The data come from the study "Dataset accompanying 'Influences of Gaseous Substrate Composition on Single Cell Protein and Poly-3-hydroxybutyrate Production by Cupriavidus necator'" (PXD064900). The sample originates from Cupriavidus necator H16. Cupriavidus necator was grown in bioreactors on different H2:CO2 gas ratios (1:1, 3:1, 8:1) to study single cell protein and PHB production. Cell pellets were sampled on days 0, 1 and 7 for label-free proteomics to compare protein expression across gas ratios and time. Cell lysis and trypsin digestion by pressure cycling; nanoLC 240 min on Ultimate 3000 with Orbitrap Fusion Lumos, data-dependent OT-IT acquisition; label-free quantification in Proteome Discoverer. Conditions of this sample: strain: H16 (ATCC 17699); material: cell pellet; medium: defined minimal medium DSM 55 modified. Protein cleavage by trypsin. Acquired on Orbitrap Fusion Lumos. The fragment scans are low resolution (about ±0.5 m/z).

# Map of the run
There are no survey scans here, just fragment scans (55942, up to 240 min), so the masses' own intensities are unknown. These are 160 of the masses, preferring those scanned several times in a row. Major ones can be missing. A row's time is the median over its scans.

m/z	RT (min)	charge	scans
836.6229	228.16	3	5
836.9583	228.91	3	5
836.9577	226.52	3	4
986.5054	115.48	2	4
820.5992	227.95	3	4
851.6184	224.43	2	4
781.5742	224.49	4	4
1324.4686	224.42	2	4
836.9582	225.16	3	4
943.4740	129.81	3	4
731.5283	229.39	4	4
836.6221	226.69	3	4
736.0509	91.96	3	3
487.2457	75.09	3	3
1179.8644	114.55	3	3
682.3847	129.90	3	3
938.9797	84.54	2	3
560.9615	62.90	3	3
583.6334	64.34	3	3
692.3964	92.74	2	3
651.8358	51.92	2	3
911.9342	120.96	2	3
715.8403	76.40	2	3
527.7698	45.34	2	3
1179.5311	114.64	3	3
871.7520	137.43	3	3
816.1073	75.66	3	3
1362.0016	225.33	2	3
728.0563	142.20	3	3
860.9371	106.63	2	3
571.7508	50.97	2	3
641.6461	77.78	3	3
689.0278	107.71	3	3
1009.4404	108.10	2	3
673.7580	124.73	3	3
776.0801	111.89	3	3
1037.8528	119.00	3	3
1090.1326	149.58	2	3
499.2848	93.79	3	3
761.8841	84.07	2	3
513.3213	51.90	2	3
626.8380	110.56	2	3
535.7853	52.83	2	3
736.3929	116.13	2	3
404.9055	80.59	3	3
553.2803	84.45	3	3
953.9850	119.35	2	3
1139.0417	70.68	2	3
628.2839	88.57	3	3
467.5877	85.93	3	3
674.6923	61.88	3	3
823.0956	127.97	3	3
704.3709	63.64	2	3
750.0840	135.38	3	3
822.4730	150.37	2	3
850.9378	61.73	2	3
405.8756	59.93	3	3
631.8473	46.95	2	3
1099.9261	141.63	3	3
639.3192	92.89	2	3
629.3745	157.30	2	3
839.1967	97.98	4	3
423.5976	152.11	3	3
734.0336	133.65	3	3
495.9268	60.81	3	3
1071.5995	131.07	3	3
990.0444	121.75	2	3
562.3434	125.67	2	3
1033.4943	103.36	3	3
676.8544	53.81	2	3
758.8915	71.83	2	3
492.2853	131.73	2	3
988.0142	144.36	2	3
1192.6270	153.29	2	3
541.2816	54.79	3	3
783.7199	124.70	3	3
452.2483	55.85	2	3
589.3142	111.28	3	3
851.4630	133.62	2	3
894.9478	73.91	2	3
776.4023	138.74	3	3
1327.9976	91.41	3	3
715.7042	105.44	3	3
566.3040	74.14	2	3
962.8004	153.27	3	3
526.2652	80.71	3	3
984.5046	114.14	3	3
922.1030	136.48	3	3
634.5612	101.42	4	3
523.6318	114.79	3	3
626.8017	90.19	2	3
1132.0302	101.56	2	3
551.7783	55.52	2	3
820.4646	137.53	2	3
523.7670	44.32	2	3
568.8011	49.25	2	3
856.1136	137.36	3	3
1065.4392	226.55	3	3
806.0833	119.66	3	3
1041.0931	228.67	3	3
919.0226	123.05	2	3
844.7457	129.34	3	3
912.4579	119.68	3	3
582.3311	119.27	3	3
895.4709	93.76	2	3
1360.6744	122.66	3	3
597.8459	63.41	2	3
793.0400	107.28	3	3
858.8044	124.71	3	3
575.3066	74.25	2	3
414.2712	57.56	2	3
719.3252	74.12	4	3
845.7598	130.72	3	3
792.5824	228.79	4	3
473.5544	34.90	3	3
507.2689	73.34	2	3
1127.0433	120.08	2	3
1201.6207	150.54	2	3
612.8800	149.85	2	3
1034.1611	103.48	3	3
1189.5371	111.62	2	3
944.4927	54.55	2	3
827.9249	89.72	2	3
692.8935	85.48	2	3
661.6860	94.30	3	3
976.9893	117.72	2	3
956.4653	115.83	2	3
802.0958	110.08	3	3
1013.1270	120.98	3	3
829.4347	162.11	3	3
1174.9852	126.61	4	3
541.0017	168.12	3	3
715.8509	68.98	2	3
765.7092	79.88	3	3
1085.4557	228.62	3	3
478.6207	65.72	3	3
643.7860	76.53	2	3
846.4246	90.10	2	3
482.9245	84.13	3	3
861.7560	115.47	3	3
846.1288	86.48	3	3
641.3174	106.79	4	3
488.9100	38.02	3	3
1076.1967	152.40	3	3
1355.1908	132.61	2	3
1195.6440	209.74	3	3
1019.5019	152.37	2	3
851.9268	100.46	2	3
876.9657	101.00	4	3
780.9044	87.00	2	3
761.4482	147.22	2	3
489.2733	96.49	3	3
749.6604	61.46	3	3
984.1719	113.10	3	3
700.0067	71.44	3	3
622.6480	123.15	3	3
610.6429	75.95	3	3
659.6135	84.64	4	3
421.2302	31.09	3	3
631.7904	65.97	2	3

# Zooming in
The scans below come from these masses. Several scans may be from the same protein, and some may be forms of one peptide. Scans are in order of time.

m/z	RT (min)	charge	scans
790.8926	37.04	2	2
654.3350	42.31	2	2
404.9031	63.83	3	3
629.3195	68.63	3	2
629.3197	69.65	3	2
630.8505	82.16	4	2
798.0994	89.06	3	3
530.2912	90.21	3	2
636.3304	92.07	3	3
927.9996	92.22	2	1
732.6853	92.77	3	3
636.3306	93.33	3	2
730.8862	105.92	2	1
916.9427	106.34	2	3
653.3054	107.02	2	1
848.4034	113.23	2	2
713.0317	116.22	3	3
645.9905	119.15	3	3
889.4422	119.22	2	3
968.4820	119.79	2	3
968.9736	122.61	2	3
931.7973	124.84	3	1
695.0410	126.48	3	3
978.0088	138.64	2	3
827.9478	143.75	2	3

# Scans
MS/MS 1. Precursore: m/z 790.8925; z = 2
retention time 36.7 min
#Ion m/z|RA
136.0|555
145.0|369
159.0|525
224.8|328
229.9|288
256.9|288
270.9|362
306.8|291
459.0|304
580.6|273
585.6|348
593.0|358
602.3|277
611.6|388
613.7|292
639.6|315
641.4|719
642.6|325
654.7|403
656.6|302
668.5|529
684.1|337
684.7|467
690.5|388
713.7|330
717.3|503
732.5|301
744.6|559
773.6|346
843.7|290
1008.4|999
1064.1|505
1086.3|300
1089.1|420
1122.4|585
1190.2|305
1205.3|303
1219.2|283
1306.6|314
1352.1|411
Peak identities: {"1008.4": "y10", "1122.4": "y11", "159.0": "b2", "459.0": "b5", "229.9": "b3"}
Possible peptides:
  SAATQNPAQTGANPPR [0.90]
Protein: 8-oxo-dGTP diphosphatase (H16_A3261, Q0K6N6)

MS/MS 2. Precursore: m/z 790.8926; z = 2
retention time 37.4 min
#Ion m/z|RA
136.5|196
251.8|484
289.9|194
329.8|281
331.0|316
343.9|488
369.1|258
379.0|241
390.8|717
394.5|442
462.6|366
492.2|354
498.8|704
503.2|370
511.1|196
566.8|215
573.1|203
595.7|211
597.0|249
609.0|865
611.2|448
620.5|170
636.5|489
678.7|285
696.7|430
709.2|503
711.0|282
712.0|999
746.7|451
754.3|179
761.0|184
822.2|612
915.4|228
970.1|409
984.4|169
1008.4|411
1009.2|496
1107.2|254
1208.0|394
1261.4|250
Peak identities: {"611.2": "y6", "1008.4": "y10", "331.0": "b4", "369.1": "y3", "573.1": "b6"}
Possible peptides:
  SAATQNPAQTGANPPR [0.90]
Protein: 8-oxo-dGTP diphosphatase (H16_A3261, Q0K6N6)

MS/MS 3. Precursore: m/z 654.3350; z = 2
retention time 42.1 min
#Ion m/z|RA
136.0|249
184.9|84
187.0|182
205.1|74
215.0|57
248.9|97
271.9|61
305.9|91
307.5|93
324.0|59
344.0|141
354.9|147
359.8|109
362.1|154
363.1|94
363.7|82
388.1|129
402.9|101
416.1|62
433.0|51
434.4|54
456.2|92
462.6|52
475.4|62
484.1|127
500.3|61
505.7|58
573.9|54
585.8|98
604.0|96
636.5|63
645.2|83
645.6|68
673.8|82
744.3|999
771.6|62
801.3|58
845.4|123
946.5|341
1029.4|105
Peak identities: {"744.3": "y8", "946.5": "y10", "187.0": "a2", "362.1": "b3", "344.0": "b3-H2O", "388.1": "y4", "845.4": "y9", "604.0": "y12 2+", "645.2": "prec-H2O 2+", "363.7": "y8-H2O 2+", "475.4": "y5", "324.0": "y7 2+", "215.0": "b2"}
Possible peptides:
  TLM(ox)TTPATSAAAR [0.99]
Protein: 3-hydroxyacyl-CoA dehydrogenase (paaH2, Q0KCM8)

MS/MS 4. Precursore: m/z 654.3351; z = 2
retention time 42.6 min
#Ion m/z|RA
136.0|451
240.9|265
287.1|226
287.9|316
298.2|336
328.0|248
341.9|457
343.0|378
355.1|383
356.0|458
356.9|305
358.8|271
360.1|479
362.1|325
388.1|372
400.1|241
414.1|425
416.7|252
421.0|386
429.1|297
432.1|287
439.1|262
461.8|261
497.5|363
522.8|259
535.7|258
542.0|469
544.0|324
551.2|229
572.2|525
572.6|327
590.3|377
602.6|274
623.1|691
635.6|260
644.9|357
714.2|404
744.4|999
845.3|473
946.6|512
Same precursor as scan 3. Recurring here: that scan's b3, y4, y8, y9 and y10.
Peak identities: {"744.4": "y8", "946.6": "y10", "845.3": "y9", "388.1": "y4", "644.9": "prec-H2O 2+", "362.1": "b3"}
Possible peptides:
  TLM(ox)TTPATSAAAR [0.90]
Protein: 3-hydroxyacyl-CoA dehydrogenase (paaH2, Q0KCM8)

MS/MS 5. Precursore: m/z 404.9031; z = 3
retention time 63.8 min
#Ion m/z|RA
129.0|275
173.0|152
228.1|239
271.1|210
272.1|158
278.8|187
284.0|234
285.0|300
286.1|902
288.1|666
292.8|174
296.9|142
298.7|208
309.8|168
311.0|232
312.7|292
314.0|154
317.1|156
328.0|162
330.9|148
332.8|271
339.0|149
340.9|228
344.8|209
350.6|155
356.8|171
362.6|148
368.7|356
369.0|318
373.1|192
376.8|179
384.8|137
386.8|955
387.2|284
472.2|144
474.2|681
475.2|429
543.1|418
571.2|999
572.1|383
Peak identities: {"571.2": "y5", "286.1": "y5 2+", "474.2": "y4", "288.1": "y2", "543.1": "b5", "572.1": "y5 isotope", "312.7": "b6-H2O 2+", "228.1": "b2", "271.1": "y2-NH3"}
Possible peptides:
  VKTVDVPGELR [0.80]
Protein: Phosphoenolpyruvate synthase (ppsA, Q0KA33), if the peptide is right

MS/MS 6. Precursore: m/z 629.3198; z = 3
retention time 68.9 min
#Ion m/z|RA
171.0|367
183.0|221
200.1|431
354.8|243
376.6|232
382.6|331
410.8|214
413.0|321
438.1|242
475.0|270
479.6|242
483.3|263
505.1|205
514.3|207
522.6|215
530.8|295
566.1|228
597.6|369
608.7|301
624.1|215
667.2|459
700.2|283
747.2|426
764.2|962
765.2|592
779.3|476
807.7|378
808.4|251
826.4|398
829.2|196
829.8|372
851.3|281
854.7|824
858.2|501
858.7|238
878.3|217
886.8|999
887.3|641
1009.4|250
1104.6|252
Peak identities: {"886.8": "y16 2+", "764.2": "y6", "765.2": "y6 isotope", "858.2": "y15 2+", "779.3": "y13 2+", "667.2": "y5", "807.7": "y14 2+", "171.0": "b2", "382.6": "y6 2+", "1104.6": "b11-H2O", "438.1": "b9-H2O 2+", "878.3": "y16-NH3 2+ or y16-H2O 2+"}
Possible peptides:
  IGTGPVRVINDPSEM(ox)ER [0.90]
Protein: Phosphoenolpyruvate synthase (ppsA, Q0KA33)

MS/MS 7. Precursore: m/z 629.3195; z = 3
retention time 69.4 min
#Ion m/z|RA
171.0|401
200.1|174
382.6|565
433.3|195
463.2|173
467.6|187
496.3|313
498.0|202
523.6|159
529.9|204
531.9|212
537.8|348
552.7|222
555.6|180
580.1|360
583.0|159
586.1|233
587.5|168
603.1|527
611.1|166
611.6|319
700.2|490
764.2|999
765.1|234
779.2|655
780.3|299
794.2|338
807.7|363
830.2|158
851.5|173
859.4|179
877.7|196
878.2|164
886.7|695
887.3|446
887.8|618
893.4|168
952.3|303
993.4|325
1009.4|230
Same precursor as scan 6. Shared peaks include that scan's b2, y6, y6 2+, y13 2+, y14 2+ and y16 2+.
Peak identities: {"764.2": "y6", "886.7": "y16 2+", "779.2": "y13 2+", "382.6": "y6 2+", "603.1": "y10 2+", "171.0": "b2", "807.7": "y14 2+", "580.1": "y4", "993.4": "y8", "765.1": "y6 isotope", "552.7": "b11-H2O 2+", "893.4": "b9"}
Possible peptides:
  IGTGPVRVINDPSEM(ox)ER [0.99]
Protein: Phosphoenolpyruvate synthase (ppsA, Q0KA33)

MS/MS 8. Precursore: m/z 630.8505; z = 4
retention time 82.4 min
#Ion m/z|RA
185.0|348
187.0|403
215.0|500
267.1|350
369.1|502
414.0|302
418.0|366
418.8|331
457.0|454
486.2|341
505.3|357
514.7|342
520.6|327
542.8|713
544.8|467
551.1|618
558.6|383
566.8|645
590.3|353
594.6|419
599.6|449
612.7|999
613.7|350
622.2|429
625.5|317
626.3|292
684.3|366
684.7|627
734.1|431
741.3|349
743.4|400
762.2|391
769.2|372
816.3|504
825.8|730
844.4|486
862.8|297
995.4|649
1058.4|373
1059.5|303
Peak identities: {"825.8": "y16 2+", "684.7": "y13 2+", "551.1": "y16 3+", "734.1": "y14 2+", "741.3": "b7", "414.0": "b4"}
Possible peptides:
  DKGIVLDEPSVVAIRQEGGPNAKK [0.90]
Protein: Cell shape-determining protein MreB (mreB, Q0KFF6)

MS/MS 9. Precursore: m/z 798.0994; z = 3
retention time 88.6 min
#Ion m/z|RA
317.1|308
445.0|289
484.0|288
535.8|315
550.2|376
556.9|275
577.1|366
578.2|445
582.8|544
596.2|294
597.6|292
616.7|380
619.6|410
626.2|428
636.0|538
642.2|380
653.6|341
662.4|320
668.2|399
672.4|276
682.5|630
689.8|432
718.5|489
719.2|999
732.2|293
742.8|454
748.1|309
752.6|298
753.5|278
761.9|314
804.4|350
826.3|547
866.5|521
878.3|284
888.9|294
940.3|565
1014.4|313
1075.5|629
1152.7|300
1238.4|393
Peak identities: {"719.2": "b14 2+", "1075.5": "y21 2+", "940.3": "y18 2+", "826.3": "y16 2+", "626.2": "b6", "662.4": "b13 2+", "761.9": "y15 2+", "672.4": "y7"}
Possible peptides:
  DKGIVLDEPSVVAIRQEGGPNAK [0.90]
Protein: Cell shape-determining protein MreB (mreB, Q0KFF6)

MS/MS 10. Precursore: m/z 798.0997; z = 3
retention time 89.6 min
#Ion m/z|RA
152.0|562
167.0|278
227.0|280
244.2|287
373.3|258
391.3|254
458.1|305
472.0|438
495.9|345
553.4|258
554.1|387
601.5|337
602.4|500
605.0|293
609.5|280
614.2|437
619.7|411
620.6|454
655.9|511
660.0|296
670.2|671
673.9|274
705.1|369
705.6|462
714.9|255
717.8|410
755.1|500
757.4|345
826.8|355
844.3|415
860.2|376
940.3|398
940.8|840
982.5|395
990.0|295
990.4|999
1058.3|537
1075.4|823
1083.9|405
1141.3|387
The same precursor as scan 9. Recurring here: scan 9's y16 2+, y18 2+ and y21 2+.
Peak identities: {"990.4": "y19 2+", "940.8": "y18 2+", "1075.4": "y21 2+", "670.2": "y13 2+", "620.6": "y12 2+", "982.5": "b19 2+", "826.8": "y16 2+", "244.2": "b2", "609.5": "b6-NH3", "227.0": "b2-NH3", "167.0": "y3 2+"}
Possible peptides:
  DKGIVLDEPSVVAIRQEGGPNAK [0.90]
Protein: Cell shape-determining protein MreB (mreB, Q0KFF6)

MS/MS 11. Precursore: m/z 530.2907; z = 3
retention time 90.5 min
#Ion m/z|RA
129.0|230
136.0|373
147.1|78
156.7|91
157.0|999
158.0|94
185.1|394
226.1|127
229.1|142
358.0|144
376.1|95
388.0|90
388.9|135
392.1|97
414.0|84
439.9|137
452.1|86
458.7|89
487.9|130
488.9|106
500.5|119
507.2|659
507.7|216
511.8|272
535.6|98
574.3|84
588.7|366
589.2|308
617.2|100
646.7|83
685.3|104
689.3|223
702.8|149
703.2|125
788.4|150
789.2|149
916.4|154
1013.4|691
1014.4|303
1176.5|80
Peak identities: {"157.0": "a2", "1013.4": "y9", "507.2": "y9 2+", "185.1": "b2", "136.0": "immonium Y", "588.7": "y10 2+", "1014.4": "y9 isotope", "129.0": "y1-H2O", "689.3": "y6", "916.4": "y8", "788.4": "y7", "702.8": "y12 2+", "392.1": "b7-H2O 2+", "388.0": "y3", "458.7": "y8 2+", "574.3": "y5", "646.7": "y11 2+", "1176.5": "y10", "147.1": "y1"}
Possible peptides:
  AILDYPQVDADLKK [0.99]
Protein: Phosphoenolpyruvate synthase (ppsA, Q0KA33)

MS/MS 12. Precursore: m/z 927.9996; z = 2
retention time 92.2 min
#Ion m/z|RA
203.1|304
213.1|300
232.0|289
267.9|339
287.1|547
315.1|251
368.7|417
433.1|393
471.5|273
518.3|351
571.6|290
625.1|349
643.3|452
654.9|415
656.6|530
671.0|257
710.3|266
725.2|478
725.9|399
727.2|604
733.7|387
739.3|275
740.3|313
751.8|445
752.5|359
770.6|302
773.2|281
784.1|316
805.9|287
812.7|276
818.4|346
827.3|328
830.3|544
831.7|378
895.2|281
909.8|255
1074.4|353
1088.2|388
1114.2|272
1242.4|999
Peak identities: {"1242.4": "y13", "643.3": "y6", "1074.4": "y11", "213.1": "b2", "710.3": "b7"}
Possible peptides:
  LVTGQNPASSDAAAQALLK [0.90]
Protein: Intracellular protease/amidase (H16_B2498, Q0JY94)

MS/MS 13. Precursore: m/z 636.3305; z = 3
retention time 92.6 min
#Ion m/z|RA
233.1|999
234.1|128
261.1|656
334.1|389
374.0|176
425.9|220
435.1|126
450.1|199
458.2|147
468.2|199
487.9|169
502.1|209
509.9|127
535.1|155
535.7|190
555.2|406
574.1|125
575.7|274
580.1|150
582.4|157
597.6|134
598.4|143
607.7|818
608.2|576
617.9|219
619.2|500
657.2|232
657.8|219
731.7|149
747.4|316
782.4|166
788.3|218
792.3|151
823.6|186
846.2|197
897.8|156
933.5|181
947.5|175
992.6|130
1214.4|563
Peak identities: {"233.1": "a2", "607.7": "y11 2+", "261.1": "b2", "1214.4": "y11", "619.2": "y5", "747.4": "y6", "657.2": "y12 2+", "788.3": "y14 2+", "846.2": "y7", "374.0": "y6 2+", "947.5": "y8", "897.8": "y16 2+"}
Possible peptides:
  IFADM(ox)VPGITVKPEAM(ox)R [0.99]
Protein: Argininosuccinate lyase (argH, Q0K7M0)

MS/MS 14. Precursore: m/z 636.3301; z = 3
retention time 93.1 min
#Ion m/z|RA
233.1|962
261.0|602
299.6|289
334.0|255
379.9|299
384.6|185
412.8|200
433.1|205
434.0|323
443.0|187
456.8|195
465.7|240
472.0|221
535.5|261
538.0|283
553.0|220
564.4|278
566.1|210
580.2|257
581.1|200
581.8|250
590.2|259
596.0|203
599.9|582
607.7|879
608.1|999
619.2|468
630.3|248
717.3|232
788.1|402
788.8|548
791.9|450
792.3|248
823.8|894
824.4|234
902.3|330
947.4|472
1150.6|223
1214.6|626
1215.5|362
Same precursor as scan 13. Recurring here: scan 13's b2, y5, y8, y11, y11 2+ and y14 2+.
Peak identities: {"608.1": "y11 2+", "233.1": "a2", "823.8": "y15 2+", "1214.6": "y11", "261.0": "b2", "788.8": "y14 2+", "947.4": "y8", "619.2": "y5", "1215.5": "y11 isotope", "630.3": "prec-H2O 3+", "472.0": "b9-H2O 2+", "566.1": "a5"}
Possible peptides:
  IFADM(ox)VPGITVKPEAM(ox)R [0.90]
Protein: Argininosuccinate lyase (argH, Q0K7M0)

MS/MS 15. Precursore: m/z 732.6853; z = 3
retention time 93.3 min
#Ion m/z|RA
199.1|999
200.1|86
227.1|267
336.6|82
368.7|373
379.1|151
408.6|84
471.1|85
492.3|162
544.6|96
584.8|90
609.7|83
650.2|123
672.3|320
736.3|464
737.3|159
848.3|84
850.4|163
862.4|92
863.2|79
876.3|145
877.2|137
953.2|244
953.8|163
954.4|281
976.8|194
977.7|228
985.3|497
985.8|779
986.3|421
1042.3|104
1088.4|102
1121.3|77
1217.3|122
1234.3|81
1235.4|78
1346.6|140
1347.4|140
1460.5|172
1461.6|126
Peak identities: {"199.1": "a2", "985.8": "y17 2+", "736.3": "y6", "368.7": "y6 2+", "227.1": "b2", "1460.5": "b13", "850.4": "y7", "492.3": "y4", "737.3": "y6 isotope", "379.1": "y3", "1347.4": "b12 isotope", "1346.6": "b12", "1461.6": "b13 isotope", "1042.3": "y18 2+", "1088.4": "b10", "544.6": "b10 2+", "848.3": "a8", "609.7": "b11 2+"}
Possible peptides:
  LIGGSRYEPDEENPM(ox)LGFR [0.99]
Protein: Phosphoenolpyruvate synthase (ppsA, Q0KA33)

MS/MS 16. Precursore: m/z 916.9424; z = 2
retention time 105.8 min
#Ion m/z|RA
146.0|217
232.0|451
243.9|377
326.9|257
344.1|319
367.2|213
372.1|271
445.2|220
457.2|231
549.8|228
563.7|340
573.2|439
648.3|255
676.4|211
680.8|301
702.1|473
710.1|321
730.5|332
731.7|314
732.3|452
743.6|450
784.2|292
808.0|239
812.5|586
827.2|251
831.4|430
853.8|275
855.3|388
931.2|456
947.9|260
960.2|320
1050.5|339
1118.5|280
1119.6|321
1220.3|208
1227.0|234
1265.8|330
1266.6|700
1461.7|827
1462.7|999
Peak identities: {"1461.7": "y15", "232.0": "y2", "831.4": "y9", "855.3": "b10-H2O", "243.9": "b3", "1265.8": "y13", "960.2": "y10", "344.1": "a5", "784.2": "b9-H2O", "1118.5": "y12", "372.1": "b5", "445.2": "y5"}
Possible peptides:
  GADGAPVFSAESLGEAAAGR [0.90]
Protein: Chromosome partitioning protein ParB (parB3, Q0K5B4)

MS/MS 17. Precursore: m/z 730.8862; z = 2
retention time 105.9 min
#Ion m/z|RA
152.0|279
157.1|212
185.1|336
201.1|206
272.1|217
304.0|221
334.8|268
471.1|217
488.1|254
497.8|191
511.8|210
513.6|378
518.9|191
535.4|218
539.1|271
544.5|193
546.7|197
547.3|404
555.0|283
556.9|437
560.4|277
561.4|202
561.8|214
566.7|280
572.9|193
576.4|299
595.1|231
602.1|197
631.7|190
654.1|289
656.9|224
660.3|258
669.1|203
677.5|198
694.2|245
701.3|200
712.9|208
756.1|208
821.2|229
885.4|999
Compared with scan 11, the neutral mass is about 128.09 Da lighter. Shared peaks include scan 11's b2. Moved by the same mass: that scan's y7 to 660.3 (y6 here), y9 to 885.4 (y8 here).
Peak identities: {"885.4": "y8", "185.1": "b2", "576.4": "b5", "660.3": "y6", "157.1": "a2"}
Possible peptides:
  AILDYPQVDADLK [0.90]
Protein: Phosphoenolpyruvate synthase (ppsA, Q0KA33)

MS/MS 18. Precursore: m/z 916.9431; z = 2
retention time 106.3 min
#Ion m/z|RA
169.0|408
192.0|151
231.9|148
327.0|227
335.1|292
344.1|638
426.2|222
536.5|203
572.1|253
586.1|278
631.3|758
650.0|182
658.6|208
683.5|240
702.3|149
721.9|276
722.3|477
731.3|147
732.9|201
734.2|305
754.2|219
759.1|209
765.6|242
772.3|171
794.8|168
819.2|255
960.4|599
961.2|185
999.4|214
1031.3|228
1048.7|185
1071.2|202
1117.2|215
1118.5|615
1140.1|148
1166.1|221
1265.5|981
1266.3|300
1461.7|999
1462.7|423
The same precursor as scan 16. Shared peaks include that scan's y10, y12, y13 and y15.
Peak identities: {"1461.7": "y15", "1265.5": "y13", "631.3": "y7", "344.1": "a5", "1118.5": "y12", "960.4": "y10", "1462.7": "y15 isotope", "731.3": "y15 2+"}
Possible peptides:
  GADGAPVFSAESLGEAAAGR [0.90]
Protein: Chromosome partitioning protein ParB (parB3, Q0K5B4)

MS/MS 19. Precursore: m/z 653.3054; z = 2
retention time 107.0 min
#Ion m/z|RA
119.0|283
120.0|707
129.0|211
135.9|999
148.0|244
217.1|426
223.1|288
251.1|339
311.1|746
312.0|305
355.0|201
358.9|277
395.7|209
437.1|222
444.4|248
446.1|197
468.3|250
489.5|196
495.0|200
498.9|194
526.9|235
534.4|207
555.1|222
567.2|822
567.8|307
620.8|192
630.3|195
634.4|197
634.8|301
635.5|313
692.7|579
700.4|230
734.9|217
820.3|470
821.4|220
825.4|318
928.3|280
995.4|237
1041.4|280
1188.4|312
Peak identities: {"135.9": "immonium Y", "311.1": "y2", "148.0": "y1", "995.4": "b9", "630.3": "b6-H2O"}
Possible peptides:
  M(ox)DKLGSIFSYE [0.60]
Protein: Cell shape-determining protein MreB (mreB, Q0KFF6), if the peptide is right

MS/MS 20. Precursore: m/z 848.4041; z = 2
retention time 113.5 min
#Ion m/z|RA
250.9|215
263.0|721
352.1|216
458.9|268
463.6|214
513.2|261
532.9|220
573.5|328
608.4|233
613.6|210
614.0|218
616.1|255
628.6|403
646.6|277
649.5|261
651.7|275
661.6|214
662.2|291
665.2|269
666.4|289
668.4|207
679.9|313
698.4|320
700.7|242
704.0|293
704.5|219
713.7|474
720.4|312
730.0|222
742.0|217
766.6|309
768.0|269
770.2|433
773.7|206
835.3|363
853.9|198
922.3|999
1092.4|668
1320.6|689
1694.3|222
Peak identities: {"922.3": "y8", "263.0": "b2", "1320.6": "y13", "1092.4": "y10", "835.3": "y7", "720.4": "y6", "651.7": "y13-H2O 2+"}
Possible peptides:
  DM(ox)LGGNGISDEFGVIR [0.90]
Protein: glutaryl-CoA dehydrogenase (ETF) (gcdH, Q0K7X5)

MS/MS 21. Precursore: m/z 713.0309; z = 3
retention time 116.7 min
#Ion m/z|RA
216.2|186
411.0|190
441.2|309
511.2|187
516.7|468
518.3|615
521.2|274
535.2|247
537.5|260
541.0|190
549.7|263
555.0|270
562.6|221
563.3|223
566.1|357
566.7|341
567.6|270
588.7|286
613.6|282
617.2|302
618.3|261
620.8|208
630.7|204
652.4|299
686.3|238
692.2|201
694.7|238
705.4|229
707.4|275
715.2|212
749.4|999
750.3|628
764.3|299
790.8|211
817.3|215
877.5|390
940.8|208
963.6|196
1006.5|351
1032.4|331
Peak identities: {"518.3": "y4", "516.7": "b9 2+", "877.5": "y7", "566.1": "b10 2+", "1006.5": "y8", "1032.4": "b9", "617.2": "y5", "764.3": "y6", "707.4": "prec-H2O 3+", "686.3": "b6-H2O", "817.3": "b7", "630.7": "b11 2+"}
Possible peptides:
  VRDEM(ox)GLTNVEIM(ox)VPFVR [0.90]
Protein: Phosphoenolpyruvate synthase (ppsA, Q0KA33)

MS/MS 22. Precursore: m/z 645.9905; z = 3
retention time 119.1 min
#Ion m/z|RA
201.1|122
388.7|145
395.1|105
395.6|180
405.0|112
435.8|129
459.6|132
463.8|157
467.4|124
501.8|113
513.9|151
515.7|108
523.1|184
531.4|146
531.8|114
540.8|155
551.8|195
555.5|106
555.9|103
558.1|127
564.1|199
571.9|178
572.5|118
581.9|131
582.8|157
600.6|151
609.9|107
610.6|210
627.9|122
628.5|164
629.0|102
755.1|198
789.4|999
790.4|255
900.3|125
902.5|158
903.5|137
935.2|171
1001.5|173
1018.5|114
Peak identities: {"789.4": "y6", "790.4": "y6 isotope", "1001.5": "y8", "935.2": "b9", "902.5": "y7", "582.8": "y9 2+", "501.8": "y8 2+", "395.1": "y6 2+"}
Possible peptides:
  TNQADNGAYVLPFEQLR [0.90]
Protein: Phosphoenolpyruvate synthase (ppsA, Q0KA33)

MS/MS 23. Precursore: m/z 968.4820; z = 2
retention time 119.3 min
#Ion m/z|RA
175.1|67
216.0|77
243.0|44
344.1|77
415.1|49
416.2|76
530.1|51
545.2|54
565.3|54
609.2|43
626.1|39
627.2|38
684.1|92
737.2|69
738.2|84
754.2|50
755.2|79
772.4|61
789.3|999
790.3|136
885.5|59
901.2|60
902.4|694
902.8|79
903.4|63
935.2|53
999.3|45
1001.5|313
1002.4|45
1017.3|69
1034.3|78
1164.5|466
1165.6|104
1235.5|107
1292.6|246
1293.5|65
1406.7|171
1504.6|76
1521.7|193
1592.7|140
The same neutral mass as scan 22, at another charge and at about the same time. The peaks in common include scan 22's b9, y6, y7 and y8.
Peak identities: {"789.3": "y6", "902.4": "y7", "1164.5": "y9", "1001.5": "y8", "1292.6": "y11", "1521.7": "y13", "1406.7": "y12", "1592.7": "y14", "790.3": "y6 isotope", "1235.5": "y10", "1165.6": "y9 isotope", "684.1": "b7-NH3", "755.2": "b8-NH3", "1034.3": "b10", "216.0": "b2", "344.1": "b3", "1504.6": "y13-NH3", "416.2": "y3", "1017.3": "b10-NH3", "175.1": "y1", "1293.5": "y11 isotope", "885.5": "y7-NH3", "545.2": "y4", "935.2": "b9", "530.1": "b5", "754.2": "b8-H2O", "415.1": "b4", "1002.4": "y8 isotope", "626.1": "b6-H2O"}
Possible peptides:
  TNQADNGAYVLPFEQLR [0.99]
Protein: Phosphoenolpyruvate synthase (ppsA, Q0KA33)

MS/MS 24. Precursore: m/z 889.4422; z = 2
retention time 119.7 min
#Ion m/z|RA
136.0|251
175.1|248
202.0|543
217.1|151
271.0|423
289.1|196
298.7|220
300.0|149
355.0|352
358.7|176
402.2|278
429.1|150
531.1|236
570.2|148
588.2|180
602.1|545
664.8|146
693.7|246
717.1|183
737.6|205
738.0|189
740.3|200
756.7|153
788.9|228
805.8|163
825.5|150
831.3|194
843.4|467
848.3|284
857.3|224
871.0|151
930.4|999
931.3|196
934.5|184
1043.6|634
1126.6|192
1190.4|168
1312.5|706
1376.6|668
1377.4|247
Peak identities: {"930.4": "y9", "1376.6": "y13 or b13", "1043.6": "y10", "602.1": "y6", "202.0": "b2", "843.4": "y8", "271.0": "b3-H2O", "848.3": "b8", "402.2": "b4 or y4", "175.1": "y1", "531.1": "y5", "788.9": "y15 2+", "931.3": "y9 isotope", "289.1": "b3", "831.3": "b8-NH3", "717.1": "b7-H2O", "588.2": "b6", "1190.4": "y11", "825.5": "y8-H2O", "570.2": "b6-H2O"}
Possible peptides:
  NSSLGEM(ox)ISQLAEAGVR [0.99]
Protein: Phosphoenolpyruvate synthase (ppsA, Q0KA33)

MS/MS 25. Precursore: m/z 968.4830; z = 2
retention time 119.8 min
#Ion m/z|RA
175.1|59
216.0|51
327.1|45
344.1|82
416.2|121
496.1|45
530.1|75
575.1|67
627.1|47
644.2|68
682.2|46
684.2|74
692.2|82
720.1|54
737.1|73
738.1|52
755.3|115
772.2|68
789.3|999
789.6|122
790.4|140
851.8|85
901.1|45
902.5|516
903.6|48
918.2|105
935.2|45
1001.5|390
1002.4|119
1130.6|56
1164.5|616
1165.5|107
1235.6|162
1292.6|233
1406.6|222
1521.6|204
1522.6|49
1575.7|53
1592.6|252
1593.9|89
The same neutral mass as scan 22, at another charge. The peaks in common include that scan's b9, y6, y7 and y8.
Peak identities: {"789.3": "y6", "1164.5": "y9", "902.5": "y7", "1001.5": "y8", "1592.6": "y14", "1292.6": "y11", "1406.6": "y12", "1521.6": "y13", "1235.6": "y10", "416.2": "y3", "1002.4": "y8 isotope", "755.3": "b8-NH3", "1165.5": "y9 isotope", "918.2": "b9-NH3 or y16 2+", "851.8": "y15-H2O 2+", "692.2": "y5", "344.1": "b3", "530.1": "b5", "684.2": "b7-NH3", "644.2": "b6", "772.2": "b8", "175.1": "y1", "1575.7": "y14-NH3", "216.0": "b2", "1522.6": "y13 isotope", "903.6": "y7 isotope", "627.1": "b6-NH3", "935.2": "b9", "327.1": "b3-NH3"}
Possible peptides:
  TNQADNGAYVLPFEQLR [0.99]
Protein: Phosphoenolpyruvate synthase (ppsA, Q0KA33)

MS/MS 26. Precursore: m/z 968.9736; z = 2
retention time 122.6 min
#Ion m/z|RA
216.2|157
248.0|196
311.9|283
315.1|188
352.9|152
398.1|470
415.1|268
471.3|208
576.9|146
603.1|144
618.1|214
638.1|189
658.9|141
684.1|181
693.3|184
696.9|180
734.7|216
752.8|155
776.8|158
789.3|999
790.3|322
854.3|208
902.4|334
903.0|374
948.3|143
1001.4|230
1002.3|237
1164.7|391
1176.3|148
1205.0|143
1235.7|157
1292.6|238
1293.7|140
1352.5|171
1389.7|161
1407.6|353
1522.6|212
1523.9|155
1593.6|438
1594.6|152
Against scan 25, the neutral mass is about 0.98 Da heavier. Shared peaks include scan 25's y6, y7, y8, y9, y10 and y11.
Peak identities: {"789.3": "y6", "398.1": "y3-H2O", "1593.6": "y14", "1164.7": "y9", "1407.6": "y12", "902.4": "y7", "790.3": "y6 isotope", "415.1": "b4", "1292.6": "y11", "1001.4": "y8", "618.1": "y10 2+", "1522.6": "y13", "684.1": "b7-H2O", "1235.7": "y10", "752.8": "y13-H2O 2+", "1594.6": "y14 isotope", "1293.7": "y11 isotope"}
Possible peptides:
  TNQADN(deam)GAYVLPFEQLR [0.98]
Protein: Phosphoenolpyruvate synthase (ppsA, Q0KA33)

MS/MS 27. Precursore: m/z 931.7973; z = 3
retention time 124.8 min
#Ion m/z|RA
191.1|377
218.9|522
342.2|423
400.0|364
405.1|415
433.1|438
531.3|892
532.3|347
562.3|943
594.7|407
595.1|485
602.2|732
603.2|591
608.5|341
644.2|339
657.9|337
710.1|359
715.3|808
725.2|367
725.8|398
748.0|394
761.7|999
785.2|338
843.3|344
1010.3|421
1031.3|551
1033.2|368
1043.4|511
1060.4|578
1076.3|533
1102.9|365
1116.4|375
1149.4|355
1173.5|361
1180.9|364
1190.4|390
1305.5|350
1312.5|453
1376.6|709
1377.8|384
Against scan 24, the neutral mass is about 1015.50 Da heavier. The peaks in common include scan 24's y5, y6, y8, y10 and y11.
Peak identities: {"562.3": "b5", "531.3": "y5", "715.3": "y7", "602.2": "y6", "1376.6": "y13", "1060.4": "y21 2+", "218.9": "b2", "1043.4": "y10", "433.1": "b4", "1010.3": "y20 2+", "1190.4": "y11", "1377.8": "y13 isotope", "1116.4": "y22 2+", "1180.9": "y23 2+", "532.3": "y5 isotope", "843.3": "y8"}
Possible peptides:
  M(ox)ADVEIVGGKNSSLGEM(ox)ISQLAEAGVR [0.90]
Protein: Phosphoenolpyruvate synthase (ppsA, Q0KA33)

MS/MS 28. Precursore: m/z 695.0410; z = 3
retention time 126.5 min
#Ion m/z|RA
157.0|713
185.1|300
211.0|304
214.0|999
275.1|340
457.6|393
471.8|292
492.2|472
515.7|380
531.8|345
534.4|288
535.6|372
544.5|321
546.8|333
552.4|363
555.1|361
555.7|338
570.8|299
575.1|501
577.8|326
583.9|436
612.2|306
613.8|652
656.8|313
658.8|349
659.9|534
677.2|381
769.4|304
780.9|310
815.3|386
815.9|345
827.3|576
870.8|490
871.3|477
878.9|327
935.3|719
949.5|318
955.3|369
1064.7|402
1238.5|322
Peak identities: {"214.0": "b3", "935.3": "y17 2+", "659.9": "b14 2+", "1064.7": "y9", "815.3": "y15 2+", "275.1": "y2", "878.9": "y16 2+", "949.5": "y8", "570.8": "b17 3+"}
Possible peptides:
  AAALQGYATATDLADYLVKK [0.90]
Protein: Argininosuccinate lyase (argH, Q0K7M0)

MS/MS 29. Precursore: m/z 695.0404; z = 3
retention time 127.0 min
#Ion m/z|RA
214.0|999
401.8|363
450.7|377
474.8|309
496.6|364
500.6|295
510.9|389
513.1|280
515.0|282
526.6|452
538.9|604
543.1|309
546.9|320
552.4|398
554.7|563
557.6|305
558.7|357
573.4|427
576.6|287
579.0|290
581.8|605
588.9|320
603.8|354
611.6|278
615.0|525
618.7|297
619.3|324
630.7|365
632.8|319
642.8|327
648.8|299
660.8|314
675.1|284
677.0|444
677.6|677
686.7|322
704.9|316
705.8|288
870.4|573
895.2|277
Peak identities: {"214.0": "b3", "619.3": "y11 2+", "704.9": "y13 2+", "675.1": "b7"}
Possible peptides:
  AAALQGYATATDLADYLVKK [0.60]
Protein: Argininosuccinate lyase (argH, Q0K7M0), if the peptide is right

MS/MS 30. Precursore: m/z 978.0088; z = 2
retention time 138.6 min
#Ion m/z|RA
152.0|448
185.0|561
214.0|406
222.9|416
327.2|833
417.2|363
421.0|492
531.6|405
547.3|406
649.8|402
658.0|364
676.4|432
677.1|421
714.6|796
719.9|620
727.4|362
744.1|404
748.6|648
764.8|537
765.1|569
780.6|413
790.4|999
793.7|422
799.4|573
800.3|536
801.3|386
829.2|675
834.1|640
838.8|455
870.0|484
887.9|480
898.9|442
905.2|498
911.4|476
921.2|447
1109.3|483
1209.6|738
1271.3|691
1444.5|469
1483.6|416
Peak identities: {"327.2": "b4", "1209.6": "y11", "214.0": "b3"}
Possible peptides:
  AAALQGYATATDLADYLVK [0.60]
Protein: Argininosuccinate lyase (argH, Q0K7M0), if the peptide is right

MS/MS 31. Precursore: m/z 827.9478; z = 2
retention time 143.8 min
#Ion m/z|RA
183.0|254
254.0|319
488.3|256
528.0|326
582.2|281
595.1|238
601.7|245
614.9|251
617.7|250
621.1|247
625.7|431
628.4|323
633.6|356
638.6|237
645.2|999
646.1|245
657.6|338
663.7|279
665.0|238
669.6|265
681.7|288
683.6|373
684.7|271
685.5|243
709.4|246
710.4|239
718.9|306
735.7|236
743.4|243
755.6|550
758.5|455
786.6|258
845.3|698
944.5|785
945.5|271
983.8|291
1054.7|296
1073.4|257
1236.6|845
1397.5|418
Peak identities: {"645.2": "y5", "1236.6": "y10", "944.5": "y8", "845.3": "y7", "758.5": "y6", "254.0": "b3-H2O", "582.2": "b5", "945.5": "y8 isotope", "1073.4": "y9", "646.1": "y5 isotope", "735.7": "y12 2+"}
Possible peptides:
  ALSM(ox)YEVSIPLFIR [0.99]
Protein: DUF1993 domain-containing protein (H16_A1926, Q0KAE4)

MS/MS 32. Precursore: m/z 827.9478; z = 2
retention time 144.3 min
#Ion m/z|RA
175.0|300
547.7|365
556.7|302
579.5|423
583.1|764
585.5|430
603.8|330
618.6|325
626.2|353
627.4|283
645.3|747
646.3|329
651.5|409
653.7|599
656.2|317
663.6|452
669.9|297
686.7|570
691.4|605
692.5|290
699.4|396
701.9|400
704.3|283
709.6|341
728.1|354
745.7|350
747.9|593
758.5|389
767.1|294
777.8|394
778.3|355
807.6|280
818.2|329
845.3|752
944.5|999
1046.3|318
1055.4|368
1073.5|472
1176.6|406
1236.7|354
The same precursor as scan 31. Recurring here: scan 31's y5, y6, y7, y8, y9 and y10.
Peak identities: {"944.5": "y8", "845.3": "y7", "645.3": "y5", "1073.5": "y9", "758.5": "y6", "1236.7": "y10", "646.3": "y5 isotope", "175.0": "y1"}
Possible peptides:
  ALSM(ox)YEVSIPLFIR [0.99]
Protein: DUF1993 domain-containing protein (H16_A1926, Q0KAE4)

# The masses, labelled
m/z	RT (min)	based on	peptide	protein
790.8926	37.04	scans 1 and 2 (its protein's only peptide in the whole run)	SAATQNPAQTGANPPR	8-oxo-dGTP diphosphatase (Q0K6N6) (rests on one peptide)
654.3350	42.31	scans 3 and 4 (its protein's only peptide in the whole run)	TLM(ox)TTPATSAAAR	paaH2 (rests on one peptide)
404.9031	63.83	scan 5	VKTVDVPGELR (uncertain)	ppsA, if the peptide is right
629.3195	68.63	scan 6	IGTGPVRVINDPSEM(ox)ER	ppsA
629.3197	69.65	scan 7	IGTGPVRVINDPSEM(ox)ER	ppsA
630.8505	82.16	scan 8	DKGIVLDEPSVVAIRQEGGPNAKK	mreB
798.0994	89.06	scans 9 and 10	DKGIVLDEPSVVAIRQEGGPNAK	mreB
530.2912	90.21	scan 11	AILDYPQVDADLKK	ppsA
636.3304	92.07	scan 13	IFADM(ox)VPGITVKPEAM(ox)R	argH
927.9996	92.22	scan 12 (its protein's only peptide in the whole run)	LVTGQNPASSDAAAQALLK	Intracellular protease/amidase (Q0JY94) (rests on one peptide)
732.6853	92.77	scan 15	LIGGSRYEPDEENPM(ox)LGFR	ppsA
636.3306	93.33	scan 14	IFADM(ox)VPGITVKPEAM(ox)R	argH
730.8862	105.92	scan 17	AILDYPQVDADLK	ppsA
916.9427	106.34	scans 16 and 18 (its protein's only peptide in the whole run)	GADGAPVFSAESLGEAAAGR	parB3 (rests on one peptide)
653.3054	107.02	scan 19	M(ox)DKLGSIFSYE (uncertain)	mreB, if the peptide is right
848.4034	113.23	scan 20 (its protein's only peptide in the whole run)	DM(ox)LGGNGISDEFGVIR	gcdH (rests on one peptide)
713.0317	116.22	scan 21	VRDEM(ox)GLTNVEIM(ox)VPFVR	ppsA
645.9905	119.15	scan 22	TNQADNGAYVLPFEQLR	ppsA
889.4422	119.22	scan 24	NSSLGEM(ox)ISQLAEAGVR	ppsA
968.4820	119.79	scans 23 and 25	TNQADNGAYVLPFEQLR	ppsA
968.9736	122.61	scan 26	TNQADN(deam)GAYVLPFEQLR	ppsA
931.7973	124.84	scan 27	M(ox)ADVEIVGGKNSSLGEM(ox)ISQLAEAGVR	ppsA
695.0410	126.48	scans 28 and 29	AAALQGYATATDLADYLVKK	argH
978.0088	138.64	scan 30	AAALQGYATATDLADYLVK (uncertain)	argH, if the peptide is right
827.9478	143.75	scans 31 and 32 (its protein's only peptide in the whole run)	ALSM(ox)YEVSIPLFIR	DUF1993 domain-containing protein (Q0KAE4) (rests on one peptide)

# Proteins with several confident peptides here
- Scans 6, 7, 11, 15, 17, 21, 22, 23, 24, 25, 26 and 27: 8 peptides of Phosphoenolpyruvate synthase (ppsA, Q0KA33). These scans cover residues 2-45, 372-388, 529-542, 593-611 and 635-652 of its 794 residues. Scan 5 may belong here too.
- Scans 8, 9 and 10: 2 peptides of Cell shape-determining protein MreB (mreB, Q0KFF6). These scans cover residues 28-51 of its 347 residues. Scan 19 may belong here too.
- Scans 13, 14 and 28: 2 peptides of Argininosuccinate lyase (argH, Q0K7M0). These scans cover residues 349-385 of its 472 residues. Scans 29 and 30 may belong here too.